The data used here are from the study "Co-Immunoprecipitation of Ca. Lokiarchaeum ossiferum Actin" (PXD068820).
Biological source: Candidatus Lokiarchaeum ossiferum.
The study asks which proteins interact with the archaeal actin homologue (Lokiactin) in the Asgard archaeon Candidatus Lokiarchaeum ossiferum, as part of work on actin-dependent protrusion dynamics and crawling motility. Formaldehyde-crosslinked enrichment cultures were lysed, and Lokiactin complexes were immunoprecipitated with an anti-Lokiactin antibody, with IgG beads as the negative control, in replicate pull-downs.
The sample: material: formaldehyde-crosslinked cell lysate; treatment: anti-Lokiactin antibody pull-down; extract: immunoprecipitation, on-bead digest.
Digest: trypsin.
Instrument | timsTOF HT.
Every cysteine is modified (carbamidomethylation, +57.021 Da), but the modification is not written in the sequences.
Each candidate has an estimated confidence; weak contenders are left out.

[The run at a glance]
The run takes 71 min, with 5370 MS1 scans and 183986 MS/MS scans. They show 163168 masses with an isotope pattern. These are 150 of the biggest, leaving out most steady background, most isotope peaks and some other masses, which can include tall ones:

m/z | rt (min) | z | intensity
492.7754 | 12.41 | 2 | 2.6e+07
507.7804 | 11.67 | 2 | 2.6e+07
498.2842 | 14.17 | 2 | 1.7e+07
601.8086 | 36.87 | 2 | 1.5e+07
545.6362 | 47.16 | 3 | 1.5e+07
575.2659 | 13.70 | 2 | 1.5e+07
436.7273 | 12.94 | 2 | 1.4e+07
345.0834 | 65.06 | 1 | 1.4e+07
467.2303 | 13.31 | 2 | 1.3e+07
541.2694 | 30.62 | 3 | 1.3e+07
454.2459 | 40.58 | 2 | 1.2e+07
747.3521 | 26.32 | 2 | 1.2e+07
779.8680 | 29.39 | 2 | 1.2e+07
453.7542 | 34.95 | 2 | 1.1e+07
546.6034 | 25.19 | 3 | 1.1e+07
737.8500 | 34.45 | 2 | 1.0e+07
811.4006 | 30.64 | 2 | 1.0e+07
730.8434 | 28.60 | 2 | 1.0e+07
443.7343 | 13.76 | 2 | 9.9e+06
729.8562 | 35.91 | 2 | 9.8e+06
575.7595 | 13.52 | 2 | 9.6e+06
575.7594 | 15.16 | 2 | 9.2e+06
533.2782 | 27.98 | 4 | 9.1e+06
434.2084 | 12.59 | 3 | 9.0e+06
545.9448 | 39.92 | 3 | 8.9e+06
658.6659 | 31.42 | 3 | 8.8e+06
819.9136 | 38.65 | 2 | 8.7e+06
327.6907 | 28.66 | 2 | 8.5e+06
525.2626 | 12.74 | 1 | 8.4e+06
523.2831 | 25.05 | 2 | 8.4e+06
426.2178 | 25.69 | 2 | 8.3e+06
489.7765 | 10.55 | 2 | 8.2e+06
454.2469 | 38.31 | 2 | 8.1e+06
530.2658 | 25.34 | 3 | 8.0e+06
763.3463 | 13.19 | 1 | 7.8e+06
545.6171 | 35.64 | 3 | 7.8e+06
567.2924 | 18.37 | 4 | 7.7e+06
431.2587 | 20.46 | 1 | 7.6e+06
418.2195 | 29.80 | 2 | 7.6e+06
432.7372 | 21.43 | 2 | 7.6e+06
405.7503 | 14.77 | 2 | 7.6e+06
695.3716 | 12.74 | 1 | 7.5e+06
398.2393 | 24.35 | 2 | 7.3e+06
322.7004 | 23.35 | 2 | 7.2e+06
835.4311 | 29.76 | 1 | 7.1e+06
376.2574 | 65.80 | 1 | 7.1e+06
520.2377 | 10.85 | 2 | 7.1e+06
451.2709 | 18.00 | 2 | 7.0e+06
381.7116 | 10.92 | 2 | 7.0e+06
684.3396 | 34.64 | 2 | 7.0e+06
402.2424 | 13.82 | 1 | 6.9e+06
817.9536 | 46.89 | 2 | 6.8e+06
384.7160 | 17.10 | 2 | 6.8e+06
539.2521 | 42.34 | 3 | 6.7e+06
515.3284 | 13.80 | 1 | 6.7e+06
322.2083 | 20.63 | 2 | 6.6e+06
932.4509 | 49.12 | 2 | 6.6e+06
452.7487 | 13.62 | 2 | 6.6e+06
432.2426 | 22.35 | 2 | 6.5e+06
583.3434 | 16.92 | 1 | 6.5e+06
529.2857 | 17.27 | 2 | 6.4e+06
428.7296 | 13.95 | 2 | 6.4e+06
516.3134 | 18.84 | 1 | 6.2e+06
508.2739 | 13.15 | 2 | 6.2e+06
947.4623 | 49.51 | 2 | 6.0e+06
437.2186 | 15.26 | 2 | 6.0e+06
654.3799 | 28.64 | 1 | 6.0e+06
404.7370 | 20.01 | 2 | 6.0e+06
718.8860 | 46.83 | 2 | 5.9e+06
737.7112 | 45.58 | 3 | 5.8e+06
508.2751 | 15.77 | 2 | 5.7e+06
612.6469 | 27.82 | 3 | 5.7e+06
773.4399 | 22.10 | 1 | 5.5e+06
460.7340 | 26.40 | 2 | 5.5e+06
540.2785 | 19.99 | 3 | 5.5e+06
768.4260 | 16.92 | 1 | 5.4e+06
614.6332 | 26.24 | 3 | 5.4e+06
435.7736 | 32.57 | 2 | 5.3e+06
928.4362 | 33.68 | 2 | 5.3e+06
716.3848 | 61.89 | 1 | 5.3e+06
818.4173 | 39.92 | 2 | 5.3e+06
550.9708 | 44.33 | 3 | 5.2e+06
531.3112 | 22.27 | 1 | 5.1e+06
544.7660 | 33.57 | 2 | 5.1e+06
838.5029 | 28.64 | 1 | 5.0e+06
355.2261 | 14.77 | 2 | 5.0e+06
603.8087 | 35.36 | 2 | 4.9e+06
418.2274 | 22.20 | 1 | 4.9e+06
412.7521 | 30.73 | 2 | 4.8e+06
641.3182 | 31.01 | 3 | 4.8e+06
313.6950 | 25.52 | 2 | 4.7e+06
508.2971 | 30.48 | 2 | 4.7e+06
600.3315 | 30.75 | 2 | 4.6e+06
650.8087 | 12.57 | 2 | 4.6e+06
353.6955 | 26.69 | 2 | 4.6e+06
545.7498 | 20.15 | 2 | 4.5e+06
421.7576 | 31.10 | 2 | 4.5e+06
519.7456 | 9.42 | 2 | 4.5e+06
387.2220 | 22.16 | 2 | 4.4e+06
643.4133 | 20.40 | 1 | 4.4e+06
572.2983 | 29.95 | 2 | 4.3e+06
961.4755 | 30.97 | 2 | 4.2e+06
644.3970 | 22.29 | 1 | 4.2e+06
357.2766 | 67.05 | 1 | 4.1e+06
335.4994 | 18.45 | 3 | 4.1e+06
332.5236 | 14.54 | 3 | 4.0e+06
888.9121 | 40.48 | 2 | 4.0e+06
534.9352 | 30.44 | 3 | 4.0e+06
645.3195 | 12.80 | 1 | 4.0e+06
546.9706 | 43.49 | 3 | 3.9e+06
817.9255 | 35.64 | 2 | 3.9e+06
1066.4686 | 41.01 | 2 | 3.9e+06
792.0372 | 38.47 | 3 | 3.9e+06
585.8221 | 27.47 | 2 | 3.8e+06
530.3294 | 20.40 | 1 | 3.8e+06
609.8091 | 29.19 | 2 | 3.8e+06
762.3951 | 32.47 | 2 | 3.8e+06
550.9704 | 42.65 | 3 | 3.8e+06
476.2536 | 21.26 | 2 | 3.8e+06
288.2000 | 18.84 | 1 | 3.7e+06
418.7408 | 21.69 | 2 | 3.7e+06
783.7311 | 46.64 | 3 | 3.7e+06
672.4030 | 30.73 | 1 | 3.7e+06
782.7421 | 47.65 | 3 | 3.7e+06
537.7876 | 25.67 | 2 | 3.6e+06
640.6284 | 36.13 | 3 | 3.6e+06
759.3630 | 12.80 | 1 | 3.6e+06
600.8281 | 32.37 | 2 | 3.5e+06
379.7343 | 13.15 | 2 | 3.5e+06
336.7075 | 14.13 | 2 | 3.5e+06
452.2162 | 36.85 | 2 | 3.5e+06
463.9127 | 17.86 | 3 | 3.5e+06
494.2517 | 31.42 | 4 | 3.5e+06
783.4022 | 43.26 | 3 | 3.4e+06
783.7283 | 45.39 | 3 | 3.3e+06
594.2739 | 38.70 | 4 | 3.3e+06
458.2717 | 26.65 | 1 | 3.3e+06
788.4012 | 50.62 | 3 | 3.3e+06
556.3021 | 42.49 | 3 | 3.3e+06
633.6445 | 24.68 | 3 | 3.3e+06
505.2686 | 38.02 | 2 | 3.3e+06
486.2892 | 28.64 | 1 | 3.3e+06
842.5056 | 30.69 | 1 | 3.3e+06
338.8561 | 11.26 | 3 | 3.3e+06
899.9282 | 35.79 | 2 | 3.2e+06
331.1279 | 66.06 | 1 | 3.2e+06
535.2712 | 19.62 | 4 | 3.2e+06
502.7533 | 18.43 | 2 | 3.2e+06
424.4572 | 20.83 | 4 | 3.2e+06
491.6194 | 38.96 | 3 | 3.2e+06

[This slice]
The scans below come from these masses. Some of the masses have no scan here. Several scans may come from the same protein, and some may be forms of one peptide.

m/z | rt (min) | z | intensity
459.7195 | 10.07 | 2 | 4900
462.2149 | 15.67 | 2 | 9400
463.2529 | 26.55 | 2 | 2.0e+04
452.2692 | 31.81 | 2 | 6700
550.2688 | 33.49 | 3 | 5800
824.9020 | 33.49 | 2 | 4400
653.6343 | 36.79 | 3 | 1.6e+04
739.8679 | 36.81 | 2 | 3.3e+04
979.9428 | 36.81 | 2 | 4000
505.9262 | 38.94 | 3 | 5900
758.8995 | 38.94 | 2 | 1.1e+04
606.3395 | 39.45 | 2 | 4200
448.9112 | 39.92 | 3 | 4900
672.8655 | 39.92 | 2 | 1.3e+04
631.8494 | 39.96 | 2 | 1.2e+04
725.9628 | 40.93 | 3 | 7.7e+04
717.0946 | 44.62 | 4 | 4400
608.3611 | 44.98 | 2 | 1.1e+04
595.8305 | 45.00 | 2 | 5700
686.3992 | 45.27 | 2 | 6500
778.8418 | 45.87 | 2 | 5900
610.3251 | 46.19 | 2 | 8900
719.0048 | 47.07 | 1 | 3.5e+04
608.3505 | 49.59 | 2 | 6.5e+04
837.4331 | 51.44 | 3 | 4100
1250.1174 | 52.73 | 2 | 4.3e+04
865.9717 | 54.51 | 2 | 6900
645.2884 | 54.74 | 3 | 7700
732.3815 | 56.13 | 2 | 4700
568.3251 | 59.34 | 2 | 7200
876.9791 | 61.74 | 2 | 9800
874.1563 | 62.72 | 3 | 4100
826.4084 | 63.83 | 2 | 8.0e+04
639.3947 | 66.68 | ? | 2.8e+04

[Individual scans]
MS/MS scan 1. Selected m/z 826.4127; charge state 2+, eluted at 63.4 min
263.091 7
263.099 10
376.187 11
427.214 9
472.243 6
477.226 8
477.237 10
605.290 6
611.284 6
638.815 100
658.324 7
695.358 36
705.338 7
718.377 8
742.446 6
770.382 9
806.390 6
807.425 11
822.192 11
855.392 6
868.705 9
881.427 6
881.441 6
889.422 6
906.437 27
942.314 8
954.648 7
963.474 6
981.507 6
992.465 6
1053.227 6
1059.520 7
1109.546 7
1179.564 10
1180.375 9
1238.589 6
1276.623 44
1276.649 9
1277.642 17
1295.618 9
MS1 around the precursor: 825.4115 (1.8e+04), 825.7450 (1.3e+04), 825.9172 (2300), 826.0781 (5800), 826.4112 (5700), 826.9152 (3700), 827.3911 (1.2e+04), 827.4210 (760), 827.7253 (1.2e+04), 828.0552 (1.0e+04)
Sequences that fit:
  DFLPSSVTFSW(kyn)SFK, 0.35
Assignments: y5 at 658.324 | y7 at 906.437 | y10 at 1179.564 | y11 at 1276.623 | y11 2+ at 638.815 | y12 2+ at 695.358 | b3 at 376.187 | int PSSVT at 472.243

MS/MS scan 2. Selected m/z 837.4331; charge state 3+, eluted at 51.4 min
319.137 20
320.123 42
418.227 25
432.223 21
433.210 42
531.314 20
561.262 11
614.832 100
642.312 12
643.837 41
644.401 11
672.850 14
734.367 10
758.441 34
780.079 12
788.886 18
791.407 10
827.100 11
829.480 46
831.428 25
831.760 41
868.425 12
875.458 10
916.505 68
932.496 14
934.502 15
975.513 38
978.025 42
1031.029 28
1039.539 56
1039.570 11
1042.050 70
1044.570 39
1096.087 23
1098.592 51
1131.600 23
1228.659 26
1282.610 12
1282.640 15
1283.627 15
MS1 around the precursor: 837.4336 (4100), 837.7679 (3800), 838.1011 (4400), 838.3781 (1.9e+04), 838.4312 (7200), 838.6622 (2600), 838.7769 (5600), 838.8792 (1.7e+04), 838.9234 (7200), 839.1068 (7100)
Sequences that fit: no confident match

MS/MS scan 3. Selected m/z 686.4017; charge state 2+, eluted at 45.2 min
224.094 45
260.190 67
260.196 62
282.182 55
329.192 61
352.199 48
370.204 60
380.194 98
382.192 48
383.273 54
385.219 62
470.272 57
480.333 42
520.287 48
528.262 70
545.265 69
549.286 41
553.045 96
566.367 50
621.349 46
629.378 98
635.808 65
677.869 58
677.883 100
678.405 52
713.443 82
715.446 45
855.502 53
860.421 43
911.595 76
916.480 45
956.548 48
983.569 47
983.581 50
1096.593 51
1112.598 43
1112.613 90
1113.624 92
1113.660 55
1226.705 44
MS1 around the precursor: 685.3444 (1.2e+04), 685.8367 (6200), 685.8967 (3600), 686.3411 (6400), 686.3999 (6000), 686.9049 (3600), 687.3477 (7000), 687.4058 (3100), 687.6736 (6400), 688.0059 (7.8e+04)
Sequences that fit:
  RLIPVFEQELK, 0.98
Assignments: y2 at 260.196 | b3 at 383.273 | b4 at 480.333 | b7 at 855.502 | b8 at 983.569 | b9 at 1112.613 | precursor-NH3 2+ at 677.883 | b9 iso1 at 1113.624

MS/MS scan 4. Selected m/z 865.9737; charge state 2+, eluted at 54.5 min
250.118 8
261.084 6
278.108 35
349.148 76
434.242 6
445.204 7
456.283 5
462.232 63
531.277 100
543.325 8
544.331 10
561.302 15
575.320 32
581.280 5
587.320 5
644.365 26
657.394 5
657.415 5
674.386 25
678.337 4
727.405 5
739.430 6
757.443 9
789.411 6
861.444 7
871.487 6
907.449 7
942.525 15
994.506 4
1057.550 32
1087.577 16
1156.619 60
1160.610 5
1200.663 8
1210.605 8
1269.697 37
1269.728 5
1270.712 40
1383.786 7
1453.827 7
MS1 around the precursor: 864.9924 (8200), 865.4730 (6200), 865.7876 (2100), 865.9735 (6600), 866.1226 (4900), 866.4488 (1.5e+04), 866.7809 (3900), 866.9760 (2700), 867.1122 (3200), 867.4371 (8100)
Sequences that fit:
  NYAIIVDANLLPTEGK, 0.99
Assignments: y5 at 531.277 | y6 at 644.365 | y7 at 757.443 | y8 at 871.487 | y9 at 942.525 | y10 at 1057.550 | y11 at 1156.619 | y12 at 1269.697 | y14 at 1453.827 | y14 2+ at 727.405 | b2 at 278.108 | b3 at 349.148 | b4 at 462.232 | b5 at 575.320 | b6 at 674.386 | b7 at 789.411 | b10 at 1087.577 | b11 at 1200.663 | y7-H2O at 739.430 | b2-NH3 at 261.084 | b4-NH3 at 445.204 | a2 at 250.118 | a4 at 434.242

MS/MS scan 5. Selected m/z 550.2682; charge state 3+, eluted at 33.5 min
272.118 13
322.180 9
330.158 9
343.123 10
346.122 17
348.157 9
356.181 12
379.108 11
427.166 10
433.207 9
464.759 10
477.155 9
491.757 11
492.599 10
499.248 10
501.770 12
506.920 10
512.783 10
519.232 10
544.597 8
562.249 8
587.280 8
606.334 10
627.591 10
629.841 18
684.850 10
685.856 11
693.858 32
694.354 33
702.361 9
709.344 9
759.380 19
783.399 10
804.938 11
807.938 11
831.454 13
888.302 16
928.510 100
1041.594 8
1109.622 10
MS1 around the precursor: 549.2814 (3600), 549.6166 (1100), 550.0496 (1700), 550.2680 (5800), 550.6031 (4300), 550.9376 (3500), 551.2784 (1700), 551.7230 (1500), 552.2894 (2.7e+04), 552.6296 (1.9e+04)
Sequences that fit:
  MMESEIPAKIEENK, 0.90
Assignments: y7 at 831.454 | y8 at 928.510 | y8 2+ at 464.759 | y9 at 1041.594 | y12 2+ at 693.858 | y13 2+ at 759.380 | y9-NH3 2+ at 512.783 | y12-H2O 2+ at 684.850 | precursor-NH3 3+ at 544.597 | int ESE at 346.122 | y12 2+ iso1 at 694.354

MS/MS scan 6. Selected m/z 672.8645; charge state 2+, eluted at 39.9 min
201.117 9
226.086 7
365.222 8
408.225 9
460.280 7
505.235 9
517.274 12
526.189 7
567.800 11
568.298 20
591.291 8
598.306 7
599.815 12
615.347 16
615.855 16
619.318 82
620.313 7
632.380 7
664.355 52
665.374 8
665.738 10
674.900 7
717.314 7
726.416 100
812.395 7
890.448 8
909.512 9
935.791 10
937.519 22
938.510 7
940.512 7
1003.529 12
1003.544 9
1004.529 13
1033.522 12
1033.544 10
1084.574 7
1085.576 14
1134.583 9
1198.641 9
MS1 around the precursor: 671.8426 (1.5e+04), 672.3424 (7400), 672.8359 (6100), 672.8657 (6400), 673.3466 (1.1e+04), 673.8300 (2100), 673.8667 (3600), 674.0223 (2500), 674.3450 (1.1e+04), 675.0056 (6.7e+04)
Sequences that fit:
  DLLLRDPNFNK, 0.99
Assignments: y3 at 408.225 | y5 at 619.318 | y7 at 890.448 | y8 at 1003.529 | y10 2+ at 615.347 | b6 at 726.416 | b8 at 937.519 | b9 at 1084.574 | b10 at 1198.641 | b10 2+ at 599.815 | y4-NH3 at 505.235 | y6-NH3 at 717.314 | b10-NH3 2+ at 591.291 | a8 at 909.512 | precursor-NH3 2+ at 664.355 | y8 iso1 at 1004.529

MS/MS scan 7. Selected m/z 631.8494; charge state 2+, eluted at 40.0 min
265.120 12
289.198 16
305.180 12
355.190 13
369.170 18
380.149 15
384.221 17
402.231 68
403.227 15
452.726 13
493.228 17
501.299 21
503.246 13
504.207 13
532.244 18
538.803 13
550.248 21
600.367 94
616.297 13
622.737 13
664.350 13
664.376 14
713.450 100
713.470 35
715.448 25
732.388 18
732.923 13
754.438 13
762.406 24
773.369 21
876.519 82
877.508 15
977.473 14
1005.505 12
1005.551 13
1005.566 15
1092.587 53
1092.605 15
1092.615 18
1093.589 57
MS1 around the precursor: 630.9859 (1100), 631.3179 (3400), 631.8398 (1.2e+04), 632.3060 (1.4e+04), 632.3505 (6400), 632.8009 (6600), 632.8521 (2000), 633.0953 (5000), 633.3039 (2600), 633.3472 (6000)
Sequences that fit:
  AVSEYLVVPASK, 0.99
Assignments: y3 at 305.180 | y4 at 402.231 | y5 at 501.299 | y6 at 600.367 | y7 at 713.450 | y8 at 876.519 | y9 at 1005.566 | y10 at 1092.587 | b5 at 550.248 | b7 at 762.406 | y4-H2O at 384.221 | b4-H2O at 369.170 | b5-H2O at 532.244 | int SEYL at 493.228 | y10 iso1 at 1093.589

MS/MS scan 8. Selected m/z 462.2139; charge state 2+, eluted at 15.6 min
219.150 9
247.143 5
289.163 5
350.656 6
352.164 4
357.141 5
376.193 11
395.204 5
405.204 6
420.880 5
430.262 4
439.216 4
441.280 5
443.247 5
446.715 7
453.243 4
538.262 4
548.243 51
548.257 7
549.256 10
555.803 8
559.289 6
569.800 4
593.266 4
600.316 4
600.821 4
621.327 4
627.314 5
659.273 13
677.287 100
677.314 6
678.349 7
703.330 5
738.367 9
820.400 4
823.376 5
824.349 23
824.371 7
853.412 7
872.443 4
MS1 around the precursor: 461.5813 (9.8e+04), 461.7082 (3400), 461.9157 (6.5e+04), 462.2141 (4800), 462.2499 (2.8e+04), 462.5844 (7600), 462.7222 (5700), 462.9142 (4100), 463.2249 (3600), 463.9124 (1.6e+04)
Sequences that fit:
  VFEGDSNR, 0.99
Assignments: y2 at 289.163 | y6 at 677.287 | y7 at 824.349 | b2 at 247.143 | b3 at 376.193 | b5 at 548.243 | y6-H2O at 659.273 | a2 at 219.150

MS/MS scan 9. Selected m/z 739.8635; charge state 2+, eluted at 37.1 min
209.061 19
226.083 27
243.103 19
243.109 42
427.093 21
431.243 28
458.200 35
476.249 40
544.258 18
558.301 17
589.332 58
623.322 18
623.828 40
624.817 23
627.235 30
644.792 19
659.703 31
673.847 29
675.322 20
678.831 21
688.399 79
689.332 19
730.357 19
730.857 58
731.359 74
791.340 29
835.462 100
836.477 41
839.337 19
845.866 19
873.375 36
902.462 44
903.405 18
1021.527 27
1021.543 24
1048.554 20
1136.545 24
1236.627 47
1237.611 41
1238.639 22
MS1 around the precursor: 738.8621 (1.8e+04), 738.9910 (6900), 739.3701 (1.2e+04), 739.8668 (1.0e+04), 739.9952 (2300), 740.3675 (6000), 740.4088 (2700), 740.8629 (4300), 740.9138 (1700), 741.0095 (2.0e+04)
Sequences that fit:
  NQTNGEFVIVDSR, 0.99
Assignments: y4 at 476.249 | y5 at 589.332 | y6 at 688.399 | y7 at 835.462 | y9 at 1021.527 | y11 at 1236.627 | b2 at 243.109 | b4 at 458.200 | b7 at 791.340 | y12-H2O 2+ at 673.847 | b2-NH3 at 226.083 | b6-NH3 at 627.235 | b8-NH3 at 873.375 | precursor-H2O 2+ at 730.857 | precursor-NH3 2+ at 731.359

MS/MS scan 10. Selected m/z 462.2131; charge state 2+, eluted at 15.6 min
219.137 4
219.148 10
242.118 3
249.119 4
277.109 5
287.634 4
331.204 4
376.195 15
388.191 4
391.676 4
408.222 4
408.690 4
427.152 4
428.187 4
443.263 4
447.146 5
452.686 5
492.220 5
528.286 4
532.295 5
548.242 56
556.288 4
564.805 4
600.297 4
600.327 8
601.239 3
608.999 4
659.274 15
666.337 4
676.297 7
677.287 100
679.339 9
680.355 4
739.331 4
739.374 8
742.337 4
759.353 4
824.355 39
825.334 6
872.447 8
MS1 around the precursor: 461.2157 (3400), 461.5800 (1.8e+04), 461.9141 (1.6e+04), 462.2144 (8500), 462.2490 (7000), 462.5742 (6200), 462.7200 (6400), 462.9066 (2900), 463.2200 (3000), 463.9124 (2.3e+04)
The same precursor as scan 8 and at about the same time. Shared peaks include that scan's b5, y6 and y7.
Sequences that fit:
  VFEGDSNR, 0.90
Assignments: y3 at 376.195 | y6 at 677.287 | y7 at 824.355 | b5 at 548.242 | y6-H2O at 659.274 | a2 at 219.148

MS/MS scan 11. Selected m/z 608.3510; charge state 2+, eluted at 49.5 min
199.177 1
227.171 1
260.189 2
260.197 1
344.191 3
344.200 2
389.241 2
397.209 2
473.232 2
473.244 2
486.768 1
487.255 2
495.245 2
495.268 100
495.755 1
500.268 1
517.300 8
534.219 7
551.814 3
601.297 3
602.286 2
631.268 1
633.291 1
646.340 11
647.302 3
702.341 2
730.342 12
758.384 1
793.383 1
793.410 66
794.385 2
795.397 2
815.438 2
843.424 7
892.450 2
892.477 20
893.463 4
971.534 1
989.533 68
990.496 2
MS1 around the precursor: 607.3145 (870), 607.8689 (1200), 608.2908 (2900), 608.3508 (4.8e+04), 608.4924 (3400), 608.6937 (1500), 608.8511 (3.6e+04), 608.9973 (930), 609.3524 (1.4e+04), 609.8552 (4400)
Sequences that fit:
  LIPVFEQELK, 0.99
Assignments: y2 at 260.197 | y3 at 389.241 | y4 at 517.300 | y5 at 646.340 | y6 at 793.410 | y6 2+ at 397.209 | y7 at 892.477 | y8 at 989.533 | y8 2+ at 495.268 | y9 2+ at 551.814 | y4-NH3 at 500.268 | y8-H2O at 971.534 | a2 at 199.177 | int PVF at 344.200 | int PVFE at 473.244 | int FEQE at 534.219 | int PVFEQ at 601.297 | int PVFEQE at 730.342

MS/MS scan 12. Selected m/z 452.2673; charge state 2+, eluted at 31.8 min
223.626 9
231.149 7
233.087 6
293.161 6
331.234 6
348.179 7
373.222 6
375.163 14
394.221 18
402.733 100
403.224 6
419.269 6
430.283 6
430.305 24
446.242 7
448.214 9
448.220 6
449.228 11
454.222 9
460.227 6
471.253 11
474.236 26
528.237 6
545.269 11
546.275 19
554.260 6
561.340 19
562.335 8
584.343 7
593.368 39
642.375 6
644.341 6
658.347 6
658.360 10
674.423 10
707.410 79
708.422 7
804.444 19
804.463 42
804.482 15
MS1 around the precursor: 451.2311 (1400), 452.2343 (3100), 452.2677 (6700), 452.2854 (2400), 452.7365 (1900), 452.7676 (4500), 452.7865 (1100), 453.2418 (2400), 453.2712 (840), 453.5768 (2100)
Sequences that fit:
  VPNYVAIK, 0.99
Assignments: y3 at 331.234 | y4 at 430.305 | y5 at 593.368 | y6 at 707.410 | y7 at 804.463 | y7 2+ at 402.733 | b4 at 474.236 | b6 at 644.341 | y7-NH3 2+ at 394.221 | b3-H2O at 293.161 | a4 at 446.242 | int NYVA at 448.220 | int PNYVA at 545.269 | int PNYVAI at 658.360

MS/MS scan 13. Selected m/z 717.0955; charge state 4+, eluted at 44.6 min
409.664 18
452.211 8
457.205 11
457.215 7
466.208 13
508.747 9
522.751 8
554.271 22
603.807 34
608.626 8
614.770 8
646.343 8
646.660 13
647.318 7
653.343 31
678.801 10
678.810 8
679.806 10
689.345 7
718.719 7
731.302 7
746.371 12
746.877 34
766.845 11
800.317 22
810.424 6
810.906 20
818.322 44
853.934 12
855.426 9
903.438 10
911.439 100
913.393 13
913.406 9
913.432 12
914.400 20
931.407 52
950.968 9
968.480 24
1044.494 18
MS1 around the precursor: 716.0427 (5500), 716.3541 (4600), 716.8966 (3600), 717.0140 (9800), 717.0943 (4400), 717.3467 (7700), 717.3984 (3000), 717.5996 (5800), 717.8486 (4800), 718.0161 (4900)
Sequences that fit: unknown

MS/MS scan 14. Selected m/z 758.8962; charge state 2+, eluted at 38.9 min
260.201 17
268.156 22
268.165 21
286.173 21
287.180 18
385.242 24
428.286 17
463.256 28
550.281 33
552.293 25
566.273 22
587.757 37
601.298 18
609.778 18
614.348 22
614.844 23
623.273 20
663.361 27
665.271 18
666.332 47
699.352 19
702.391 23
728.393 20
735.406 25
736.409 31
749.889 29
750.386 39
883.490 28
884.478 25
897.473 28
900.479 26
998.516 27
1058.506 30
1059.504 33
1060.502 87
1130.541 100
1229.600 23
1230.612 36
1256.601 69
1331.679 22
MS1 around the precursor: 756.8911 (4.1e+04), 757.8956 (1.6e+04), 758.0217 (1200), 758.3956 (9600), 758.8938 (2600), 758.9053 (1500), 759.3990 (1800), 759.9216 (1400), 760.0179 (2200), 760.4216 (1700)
Sequences that fit:
  RIIEELEDEELK isolated at M+1, 0.35
Assignments: y2 at 260.201 | b7 at 883.490 | b8 at 998.516 | b10 at 1256.601 | y10-NH3 at 1229.600 | precursor-NH3 2+ at 749.889 | precursor-NH3 2+ iso1 at 750.386 | y10-NH3 iso1 at 1230.612

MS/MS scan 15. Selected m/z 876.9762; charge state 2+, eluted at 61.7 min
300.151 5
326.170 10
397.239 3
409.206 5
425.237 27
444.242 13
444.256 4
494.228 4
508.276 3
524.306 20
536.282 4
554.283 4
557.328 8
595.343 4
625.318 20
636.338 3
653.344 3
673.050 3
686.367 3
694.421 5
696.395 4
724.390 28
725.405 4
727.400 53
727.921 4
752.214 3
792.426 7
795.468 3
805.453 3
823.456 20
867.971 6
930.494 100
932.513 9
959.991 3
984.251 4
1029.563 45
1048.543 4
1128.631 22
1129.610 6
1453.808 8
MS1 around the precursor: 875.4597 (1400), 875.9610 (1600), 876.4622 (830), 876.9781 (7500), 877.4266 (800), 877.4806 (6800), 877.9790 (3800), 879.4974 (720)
Sequences that fit: unidentified

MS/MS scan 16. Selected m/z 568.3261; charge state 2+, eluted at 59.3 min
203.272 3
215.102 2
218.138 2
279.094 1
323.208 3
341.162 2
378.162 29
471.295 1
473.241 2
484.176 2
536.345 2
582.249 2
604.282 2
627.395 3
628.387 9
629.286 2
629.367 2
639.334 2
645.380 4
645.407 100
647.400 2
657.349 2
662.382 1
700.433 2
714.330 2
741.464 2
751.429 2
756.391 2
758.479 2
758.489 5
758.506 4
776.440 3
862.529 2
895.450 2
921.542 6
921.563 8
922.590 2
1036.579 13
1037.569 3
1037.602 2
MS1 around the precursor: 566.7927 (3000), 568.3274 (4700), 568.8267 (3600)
Sequences that fit:
  VDYIPFLIR, 0.99
Assignments: y5 at 645.407 | y5 2+ at 323.208 | y6 at 758.489 | y8 at 1036.579 | b2 at 215.102 | b3 at 378.162 | y6-NH3 at 741.464 | b4-H2O at 473.241 | int IPFL at 471.295

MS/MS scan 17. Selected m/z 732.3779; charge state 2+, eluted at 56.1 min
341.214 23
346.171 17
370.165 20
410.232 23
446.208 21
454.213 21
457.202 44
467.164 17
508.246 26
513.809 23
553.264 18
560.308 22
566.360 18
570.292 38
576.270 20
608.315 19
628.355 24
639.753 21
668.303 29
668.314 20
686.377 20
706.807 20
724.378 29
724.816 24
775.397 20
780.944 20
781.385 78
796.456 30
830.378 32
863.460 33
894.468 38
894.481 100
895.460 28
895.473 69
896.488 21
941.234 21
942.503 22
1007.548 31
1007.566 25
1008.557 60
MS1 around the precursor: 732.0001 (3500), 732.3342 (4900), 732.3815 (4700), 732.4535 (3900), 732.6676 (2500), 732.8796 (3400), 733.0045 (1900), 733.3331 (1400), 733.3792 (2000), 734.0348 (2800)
Sequences that fit:
  DVNQIILGDYWK, 0.90
Assignments: y5 at 668.303 | y6 at 781.385 | y7 at 894.468 | y8 at 1007.548 | b4 at 457.202 | b5 at 570.292 | b7 at 796.456 | b5-NH3 at 553.264

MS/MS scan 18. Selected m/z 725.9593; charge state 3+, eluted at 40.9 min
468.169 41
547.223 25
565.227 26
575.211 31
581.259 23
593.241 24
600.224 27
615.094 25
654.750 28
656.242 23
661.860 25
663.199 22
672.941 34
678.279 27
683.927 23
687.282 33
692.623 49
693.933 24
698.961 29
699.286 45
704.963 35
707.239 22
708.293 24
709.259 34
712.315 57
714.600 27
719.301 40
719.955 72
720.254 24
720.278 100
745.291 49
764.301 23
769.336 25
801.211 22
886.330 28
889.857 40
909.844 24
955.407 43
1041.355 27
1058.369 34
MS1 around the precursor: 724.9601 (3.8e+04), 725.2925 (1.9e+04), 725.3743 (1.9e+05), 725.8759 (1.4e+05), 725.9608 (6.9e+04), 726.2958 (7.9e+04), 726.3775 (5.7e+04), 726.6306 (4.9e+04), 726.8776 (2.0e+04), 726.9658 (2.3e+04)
Sequences that fit: no peptide assigned

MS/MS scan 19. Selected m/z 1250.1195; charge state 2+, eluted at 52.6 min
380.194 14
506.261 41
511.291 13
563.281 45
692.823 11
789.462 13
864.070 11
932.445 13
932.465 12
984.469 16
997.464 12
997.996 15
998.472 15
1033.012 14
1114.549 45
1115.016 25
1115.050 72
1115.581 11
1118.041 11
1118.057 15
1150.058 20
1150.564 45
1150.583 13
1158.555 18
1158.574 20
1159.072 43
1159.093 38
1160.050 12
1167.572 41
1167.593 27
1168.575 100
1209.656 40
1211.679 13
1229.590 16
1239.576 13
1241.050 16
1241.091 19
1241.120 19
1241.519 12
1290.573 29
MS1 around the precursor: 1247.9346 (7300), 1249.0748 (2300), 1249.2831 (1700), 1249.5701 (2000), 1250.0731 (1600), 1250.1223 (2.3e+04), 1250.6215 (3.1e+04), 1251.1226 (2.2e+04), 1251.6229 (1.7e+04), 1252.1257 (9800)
Sequences that fit:
  TVAPSTCSKPTCPPPELLGGPSVF, 0.90
Assignments: y5 at 506.261 | y6 at 563.281 | y8 at 789.462 | y12 at 1209.656 | y21 2+ at 1114.549 | y22 2+ at 1150.058 | b9 at 932.445 | b12 at 1290.573 | b22 2+ at 1118.041 | b23 2+ at 1167.572 | b23-H2O 2+ at 1158.574 | b23-NH3 2+ at 1159.072 | precursor-H2O 2+ at 1241.120 | y21 2+ iso1 at 1115.050 | y22 2+ iso1 at 1150.564

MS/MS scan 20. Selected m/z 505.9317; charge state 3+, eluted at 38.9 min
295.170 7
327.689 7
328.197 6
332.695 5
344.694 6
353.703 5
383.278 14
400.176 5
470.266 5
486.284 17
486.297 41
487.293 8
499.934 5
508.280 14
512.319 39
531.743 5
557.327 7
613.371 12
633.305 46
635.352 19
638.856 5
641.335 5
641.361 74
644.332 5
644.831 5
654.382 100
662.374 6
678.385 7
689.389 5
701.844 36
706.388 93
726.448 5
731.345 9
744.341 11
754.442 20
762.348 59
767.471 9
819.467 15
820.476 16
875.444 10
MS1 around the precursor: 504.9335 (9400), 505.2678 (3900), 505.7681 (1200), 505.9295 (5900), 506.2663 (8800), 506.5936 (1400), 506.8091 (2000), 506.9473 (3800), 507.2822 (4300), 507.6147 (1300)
Sequences that fit:
  RIIEELEDEELK, 0.90
Assignments: y5 at 633.305 | y6 at 762.348 | y7 at 875.444 | b3 at 383.278 | b4 at 512.319 | b5 at 641.361 | b6 at 754.442 | y6-H2O at 744.341 | a6 at 726.448 | precursor-H2O 3+ at 499.934

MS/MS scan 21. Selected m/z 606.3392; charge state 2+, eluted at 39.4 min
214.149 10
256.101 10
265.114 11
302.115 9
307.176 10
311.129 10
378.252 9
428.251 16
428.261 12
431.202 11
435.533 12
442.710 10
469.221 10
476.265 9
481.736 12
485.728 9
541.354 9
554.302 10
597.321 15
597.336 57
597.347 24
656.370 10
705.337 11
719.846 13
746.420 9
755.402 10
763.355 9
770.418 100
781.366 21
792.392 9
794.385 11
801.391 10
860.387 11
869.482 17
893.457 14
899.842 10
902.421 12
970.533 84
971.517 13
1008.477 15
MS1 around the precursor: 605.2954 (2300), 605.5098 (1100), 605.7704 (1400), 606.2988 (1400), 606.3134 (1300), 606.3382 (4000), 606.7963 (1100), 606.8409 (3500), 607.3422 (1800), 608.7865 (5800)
Sequences that fit:
  HYLEVLPGVGK, 0.40
Assignments: b6 at 755.402 | precursor-H2O 2+ at 597.336

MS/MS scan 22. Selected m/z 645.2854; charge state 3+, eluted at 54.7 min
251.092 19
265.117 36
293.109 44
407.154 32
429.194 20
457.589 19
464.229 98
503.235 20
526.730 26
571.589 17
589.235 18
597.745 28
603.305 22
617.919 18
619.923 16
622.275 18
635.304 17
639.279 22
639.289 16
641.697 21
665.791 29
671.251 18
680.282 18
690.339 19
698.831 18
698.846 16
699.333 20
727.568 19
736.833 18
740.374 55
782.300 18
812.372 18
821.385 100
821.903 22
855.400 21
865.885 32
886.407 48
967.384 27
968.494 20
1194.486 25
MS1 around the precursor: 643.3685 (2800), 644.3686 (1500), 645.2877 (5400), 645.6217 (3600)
Sequences that fit:
  YENMQHYLDYLTGMR, 0.99
Assignments: y4 at 464.229 | y6 at 740.374 | y7 at 855.400 | y8 at 968.494 | y11 2+ at 698.831 | y13 2+ at 821.385 | b2 at 293.109 | b3 at 407.154 | b9 at 1194.486 | b9 2+ at 597.745 | y13-H2O 2+ at 812.372 | b9-NH3 2+ at 589.235 | a2 at 265.117 | precursor-H2O 3+ at 639.289 | y11 2+ iso1 at 699.333

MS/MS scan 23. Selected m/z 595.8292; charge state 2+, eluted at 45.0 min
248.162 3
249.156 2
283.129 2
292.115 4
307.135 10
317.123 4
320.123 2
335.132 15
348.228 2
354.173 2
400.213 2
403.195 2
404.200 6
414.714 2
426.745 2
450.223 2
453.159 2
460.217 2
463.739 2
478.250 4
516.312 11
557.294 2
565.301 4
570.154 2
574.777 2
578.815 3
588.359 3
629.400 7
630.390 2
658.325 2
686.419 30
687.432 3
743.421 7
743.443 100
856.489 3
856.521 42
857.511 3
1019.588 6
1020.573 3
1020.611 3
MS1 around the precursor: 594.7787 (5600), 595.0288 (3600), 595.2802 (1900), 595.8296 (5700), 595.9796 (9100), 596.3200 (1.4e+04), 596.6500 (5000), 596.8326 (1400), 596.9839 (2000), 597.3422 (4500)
Sequences that fit:
  GNYIGGIVEIR, 0.99
Assignments: y4 at 516.312 | y5 at 629.400 | y6 at 686.419 | y7 at 743.443 | y8 at 856.521 | y9 at 1019.588 | b3 at 335.132 | y3-NH3 at 400.213 | b3-H2O at 317.123 | b7-NH3 at 658.325 | a3 at 307.135

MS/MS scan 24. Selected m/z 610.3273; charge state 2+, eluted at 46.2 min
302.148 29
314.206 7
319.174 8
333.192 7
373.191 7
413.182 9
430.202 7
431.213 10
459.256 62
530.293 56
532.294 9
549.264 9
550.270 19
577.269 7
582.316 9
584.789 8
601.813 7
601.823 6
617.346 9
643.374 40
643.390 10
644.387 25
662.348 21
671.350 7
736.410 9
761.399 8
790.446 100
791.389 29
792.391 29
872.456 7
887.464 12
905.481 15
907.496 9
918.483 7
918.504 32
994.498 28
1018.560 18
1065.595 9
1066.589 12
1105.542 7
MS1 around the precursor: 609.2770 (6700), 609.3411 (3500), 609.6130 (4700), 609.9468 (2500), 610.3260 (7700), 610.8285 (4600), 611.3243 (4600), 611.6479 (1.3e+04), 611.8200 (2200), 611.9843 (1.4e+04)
Sequences that fit:
  GPFQFIAPGASK, 0.90
Assignments: y5 at 459.256 | y6 at 530.293 | y7 at 643.374 | y8 at 790.446 | y9 at 918.504 | b3 at 302.148 | b4 at 430.202 | b5 at 577.269 | b7 at 761.399 | b4-NH3 at 413.182 | precursor-NH3 2+ at 601.813

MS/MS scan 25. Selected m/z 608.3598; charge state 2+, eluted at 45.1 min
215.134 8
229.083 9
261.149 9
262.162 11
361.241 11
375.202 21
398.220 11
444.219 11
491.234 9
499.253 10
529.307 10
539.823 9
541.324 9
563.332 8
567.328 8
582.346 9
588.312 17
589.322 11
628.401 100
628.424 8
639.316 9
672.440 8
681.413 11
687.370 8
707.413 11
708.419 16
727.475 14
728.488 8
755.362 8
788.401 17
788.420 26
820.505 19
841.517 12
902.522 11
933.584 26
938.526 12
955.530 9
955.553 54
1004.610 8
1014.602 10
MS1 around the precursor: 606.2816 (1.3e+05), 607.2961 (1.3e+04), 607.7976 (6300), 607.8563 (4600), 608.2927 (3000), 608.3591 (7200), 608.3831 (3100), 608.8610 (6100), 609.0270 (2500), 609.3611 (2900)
Sequences that fit:
  FINNVGPITIK, 0.99
Assignments: y3 at 361.241 | y6 at 628.401 | y7 at 727.475 | y8 at 841.517 | y9 at 955.553 | b3 at 375.202 | b5 at 588.312

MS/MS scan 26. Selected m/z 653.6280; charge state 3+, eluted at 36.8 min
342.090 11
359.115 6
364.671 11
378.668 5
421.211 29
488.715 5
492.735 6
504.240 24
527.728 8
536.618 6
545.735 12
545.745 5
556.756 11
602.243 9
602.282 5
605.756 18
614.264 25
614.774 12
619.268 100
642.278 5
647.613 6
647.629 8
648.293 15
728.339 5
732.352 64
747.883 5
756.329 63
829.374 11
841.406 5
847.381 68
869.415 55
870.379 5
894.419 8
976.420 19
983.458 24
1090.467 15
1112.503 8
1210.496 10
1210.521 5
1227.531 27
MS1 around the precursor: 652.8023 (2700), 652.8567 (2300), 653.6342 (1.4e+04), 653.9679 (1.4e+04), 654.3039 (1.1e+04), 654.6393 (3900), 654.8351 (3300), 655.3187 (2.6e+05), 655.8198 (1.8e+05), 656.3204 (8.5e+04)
Sequences that fit:
  GDIEHGFINEDIDNENK, 0.90
Assignments: y4 at 504.240 | y5 at 619.268 | y6 at 732.352 | y7 at 847.381 | y8 at 976.420 | y8 2+ at 488.715 | y9 at 1090.467 | y9 2+ at 545.735 | y10 2+ at 602.282 | b7 at 756.329 | b7 2+ at 378.668 | b8 at 869.415 | b9 at 983.458 | b10 at 1112.503 | b10 2+ at 556.756 | b11 at 1227.531 | b11 2+ at 614.264 | y5-NH3 at 602.243 | y7-H2O at 829.374 | b11-NH3 at 1210.496 | b11-NH3 2+ at 605.756 | a7 at 728.339 | precursor-H2O 3+ at 647.629

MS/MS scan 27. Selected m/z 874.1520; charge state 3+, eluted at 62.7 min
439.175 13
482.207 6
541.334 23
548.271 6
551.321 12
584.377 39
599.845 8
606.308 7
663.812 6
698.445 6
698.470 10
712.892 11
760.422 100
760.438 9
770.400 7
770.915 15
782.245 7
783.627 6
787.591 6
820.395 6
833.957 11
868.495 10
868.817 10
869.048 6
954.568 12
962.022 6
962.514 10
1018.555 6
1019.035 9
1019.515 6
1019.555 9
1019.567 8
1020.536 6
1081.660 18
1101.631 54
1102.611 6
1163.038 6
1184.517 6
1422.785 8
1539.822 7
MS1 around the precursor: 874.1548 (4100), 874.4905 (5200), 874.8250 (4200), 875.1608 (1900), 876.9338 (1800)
Sequences that fit:
  KITEILQQFPPEDPSSLIPVLQK, 0.90
Assignments: y5 at 584.377 | y10 at 1081.660 | y10 2+ at 541.334 | y13 at 1422.785 | y14 2+ at 760.422 | y15 2+ at 833.957 | y17 2+ at 962.022 | y18 2+ at 1018.555 | b6 at 698.445 | b8 at 954.568 | b9 at 1101.631 | b9 2+ at 551.321 | b10 2+ at 599.845 | b12 2+ at 712.892 | b13 at 1539.822 | b13 2+ at 770.400 | b17 2+ at 962.514

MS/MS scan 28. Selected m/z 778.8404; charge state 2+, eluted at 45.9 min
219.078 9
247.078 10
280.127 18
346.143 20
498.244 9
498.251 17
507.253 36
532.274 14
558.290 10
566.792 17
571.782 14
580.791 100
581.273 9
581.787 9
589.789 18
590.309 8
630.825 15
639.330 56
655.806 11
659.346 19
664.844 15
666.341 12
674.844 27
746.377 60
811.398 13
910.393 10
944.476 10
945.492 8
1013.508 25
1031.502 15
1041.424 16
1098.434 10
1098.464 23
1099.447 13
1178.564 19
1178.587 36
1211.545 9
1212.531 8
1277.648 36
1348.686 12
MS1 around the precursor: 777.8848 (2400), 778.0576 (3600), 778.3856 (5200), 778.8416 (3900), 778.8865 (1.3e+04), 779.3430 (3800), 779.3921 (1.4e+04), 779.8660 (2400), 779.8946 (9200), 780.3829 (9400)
Sequences that fit:
  DMVLGMDSFNNEGK, 0.90
Assignments: y8 at 910.393 | y9 at 1041.424 | y10 at 1098.464 | y11 at 1211.545 | y12 2+ at 655.806 | b2 at 247.078 | b3 at 346.143 | b5-H2O at 498.244 | a2 at 219.078

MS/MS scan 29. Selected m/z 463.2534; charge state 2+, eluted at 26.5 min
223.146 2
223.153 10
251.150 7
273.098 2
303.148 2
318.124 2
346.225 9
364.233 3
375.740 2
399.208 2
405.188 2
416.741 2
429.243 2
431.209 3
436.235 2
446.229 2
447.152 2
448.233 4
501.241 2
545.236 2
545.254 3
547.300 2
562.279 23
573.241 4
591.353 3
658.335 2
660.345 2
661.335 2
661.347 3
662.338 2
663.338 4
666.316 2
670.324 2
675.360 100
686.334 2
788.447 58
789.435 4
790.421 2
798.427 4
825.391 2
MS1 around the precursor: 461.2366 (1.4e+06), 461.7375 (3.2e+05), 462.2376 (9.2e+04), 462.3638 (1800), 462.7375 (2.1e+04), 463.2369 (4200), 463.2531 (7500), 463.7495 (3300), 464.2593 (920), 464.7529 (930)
Sequences that fit:
  HIINLCR, 0.99
Assignments: y3 at 448.233 | y4 at 562.279 | y5 at 675.360 | y6 at 788.447 | b2 at 251.150 | b3 at 364.233 | b5 at 591.353 | y2-NH3 at 318.124 | y3-NH3 at 431.209 | y4-NH3 at 545.254 | y5-NH3 at 658.335 | b3-H2O at 346.225 | a2 at 223.153

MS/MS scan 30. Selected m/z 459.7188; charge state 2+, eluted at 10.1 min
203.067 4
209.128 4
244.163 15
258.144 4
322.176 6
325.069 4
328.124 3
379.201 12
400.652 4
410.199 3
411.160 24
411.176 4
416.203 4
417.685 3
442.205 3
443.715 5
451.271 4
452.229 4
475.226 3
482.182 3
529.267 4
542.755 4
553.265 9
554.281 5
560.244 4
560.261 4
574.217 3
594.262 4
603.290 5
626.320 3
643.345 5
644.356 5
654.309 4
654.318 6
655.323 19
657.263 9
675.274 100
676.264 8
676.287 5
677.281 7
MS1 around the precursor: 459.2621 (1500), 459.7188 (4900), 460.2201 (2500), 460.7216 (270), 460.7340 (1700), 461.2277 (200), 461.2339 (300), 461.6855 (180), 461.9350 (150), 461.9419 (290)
Sequences that fit:
  TYTHGDPK, 0.95
Assignments: y2 at 244.163 | y5 at 553.265 | y6 at 654.318 | b5 at 560.244 | b6 at 675.274 | b6-H2O at 657.263 | int THGD at 411.160

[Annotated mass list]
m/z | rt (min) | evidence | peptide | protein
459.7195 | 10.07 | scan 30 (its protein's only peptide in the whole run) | TYTHGDPK | YkgJ family cysteine cluster protein (A0ABY6HNX7) (rests on one peptide)
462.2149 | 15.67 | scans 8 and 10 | VFEGDSNR | Uncharacterized protein (A0ABY6HNR3)
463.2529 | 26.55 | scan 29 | HIINLCR | NADH-quinone oxidoreductase subunit NuoE (A0ABY6HPU9)
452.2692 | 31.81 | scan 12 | VPNYVAIK | UDP-N-acetyl-D-mannosamine dehydrogenase (A0ABY6HWZ4)
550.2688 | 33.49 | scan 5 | MMESEIPAKIEENK | Metallo-beta-lactamase domain-containing protein (A0ABY6HTY6)
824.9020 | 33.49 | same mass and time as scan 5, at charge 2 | MMESEIPAKIEENK | Metallo-beta-lactamase domain-containing protein (A0ABY6HTY6)
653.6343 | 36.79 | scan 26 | GDIEHGFINEDIDNENK | Uncharacterized protein (A0ABY6I1P3)
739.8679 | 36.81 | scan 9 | NQTNGEFVIVDSR | UDP-N-acetyl-D-mannosamine dehydrogenase (A0ABY6HWZ4)
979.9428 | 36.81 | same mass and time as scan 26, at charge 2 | GDIEHGFINEDIDNENK | Uncharacterized protein (A0ABY6I1P3)
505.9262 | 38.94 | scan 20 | RIIEELEDEELK | DUF655 domain-containing protein (A0ABY6HVR9)
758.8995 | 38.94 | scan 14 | RIIEELEDEELK isolated at M+1 (only a guess) | DUF655 domain-containing protein (A0ABY6HVR9), if the peptide is right
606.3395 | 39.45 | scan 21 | HYLEVLPGVGK (only a guess) | DUF655 domain-containing protein (A0ABY6HVR9), if the peptide is right
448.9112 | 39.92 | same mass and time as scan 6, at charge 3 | DLLLRDPNFNK | Uncharacterized protein (A0ABY6I1P3)
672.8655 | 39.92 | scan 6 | DLLLRDPNFNK | Uncharacterized protein (A0ABY6I1P3)
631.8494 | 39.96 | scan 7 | AVSEYLVVPASK | NADH-quinone oxidoreductase subunit NuoE (A0ABY6HPU9)
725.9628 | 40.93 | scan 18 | unassigned | -
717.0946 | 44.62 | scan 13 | unassigned | -
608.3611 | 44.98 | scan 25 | FINNVGPITIK | DUF655 domain-containing protein (A0ABY6HVR9)
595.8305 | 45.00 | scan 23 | GNYIGGIVEIR | Uncharacterized protein (A0ABY6I1P3)
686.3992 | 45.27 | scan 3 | RLIPVFEQELK | NADH-quinone oxidoreductase subunit NuoE (A0ABY6HPU9)
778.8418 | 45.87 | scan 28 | DMVLGMDSFNNEGK | Uncharacterized protein (A0ABY6I1P3)
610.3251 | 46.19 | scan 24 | GPFQFIAPGASK | Uncharacterized protein (A0ABY6I1P3)
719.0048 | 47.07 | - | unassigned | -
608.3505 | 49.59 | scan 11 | LIPVFEQELK | NADH-quinone oxidoreductase subunit NuoE (A0ABY6HPU9)
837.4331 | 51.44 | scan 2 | unassigned | -
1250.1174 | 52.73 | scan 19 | TVAPSTCSKPTCPPPELLGGPSVF | -
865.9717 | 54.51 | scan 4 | NYAIIVDANLLPTEGK | Metallo-beta-lactamase domain-containing protein (A0ABY6HTY6)
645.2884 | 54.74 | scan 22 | YENMQHYLDYLTGMR | Metallo-beta-lactamase domain-containing protein (A0ABY6HTY6)
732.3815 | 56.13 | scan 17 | DVNQIILGDYWK | Uncharacterized protein (A0ABY6I1P3)
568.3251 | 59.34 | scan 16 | VDYIPFLIR | UDP-N-acetyl-D-mannosamine dehydrogenase (A0ABY6HWZ4)
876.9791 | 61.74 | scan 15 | unassigned | -
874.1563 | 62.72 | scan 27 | KITEILQQFPPEDPSSLIPVLQK | NADH-quinone oxidoreductase subunit NuoE (A0ABY6HPU9)
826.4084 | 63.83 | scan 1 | DFLPSSVTFSW(kyn)SFK (only a guess) | -
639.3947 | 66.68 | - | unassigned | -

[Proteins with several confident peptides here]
- Scans 3, 7, 11, 27 and 29: 5 peptides of NADH-quinone oxidoreductase subunit NuoE (NEF87_001207, A0ABY6HPU9). These scans cover residues 7-29, 44-55, 74-80 and 91-101 of its 153 residues.
- Scans 4, 5 and 22: 3 peptides of Metallo-beta-lactamase domain-containing protein (NEF87_003180, A0ABY6HTY6). These scans cover residues 34-49, 96-109 and 220-234 of its 283 residues.
- Scans 6, 17, 23, 24, 26 and 28: 6 peptides of Uncharacterized protein (NEF87_005006, A0ABY6I1P3). These scans cover residues 283-296, 314-336, 435-445, 492-503 and 591-607 of its 705 residues.
- Scans 9, 12 and 16: 3 peptides of UDP-N-acetyl-D-mannosamine dehydrogenase (NEF87_004315, A0ABY6HWZ4). These scans cover residues 107-114, 291-299 and 415-427 of its 451 residues.
- Scans 20 and 25: 2 peptides of DUF655 domain-containing protein (NEF87_002939, A0ABY6HVR9). These scans cover residues 150-160 and 209-220 of its 262 residues. Scans 14 and 21 may belong here too.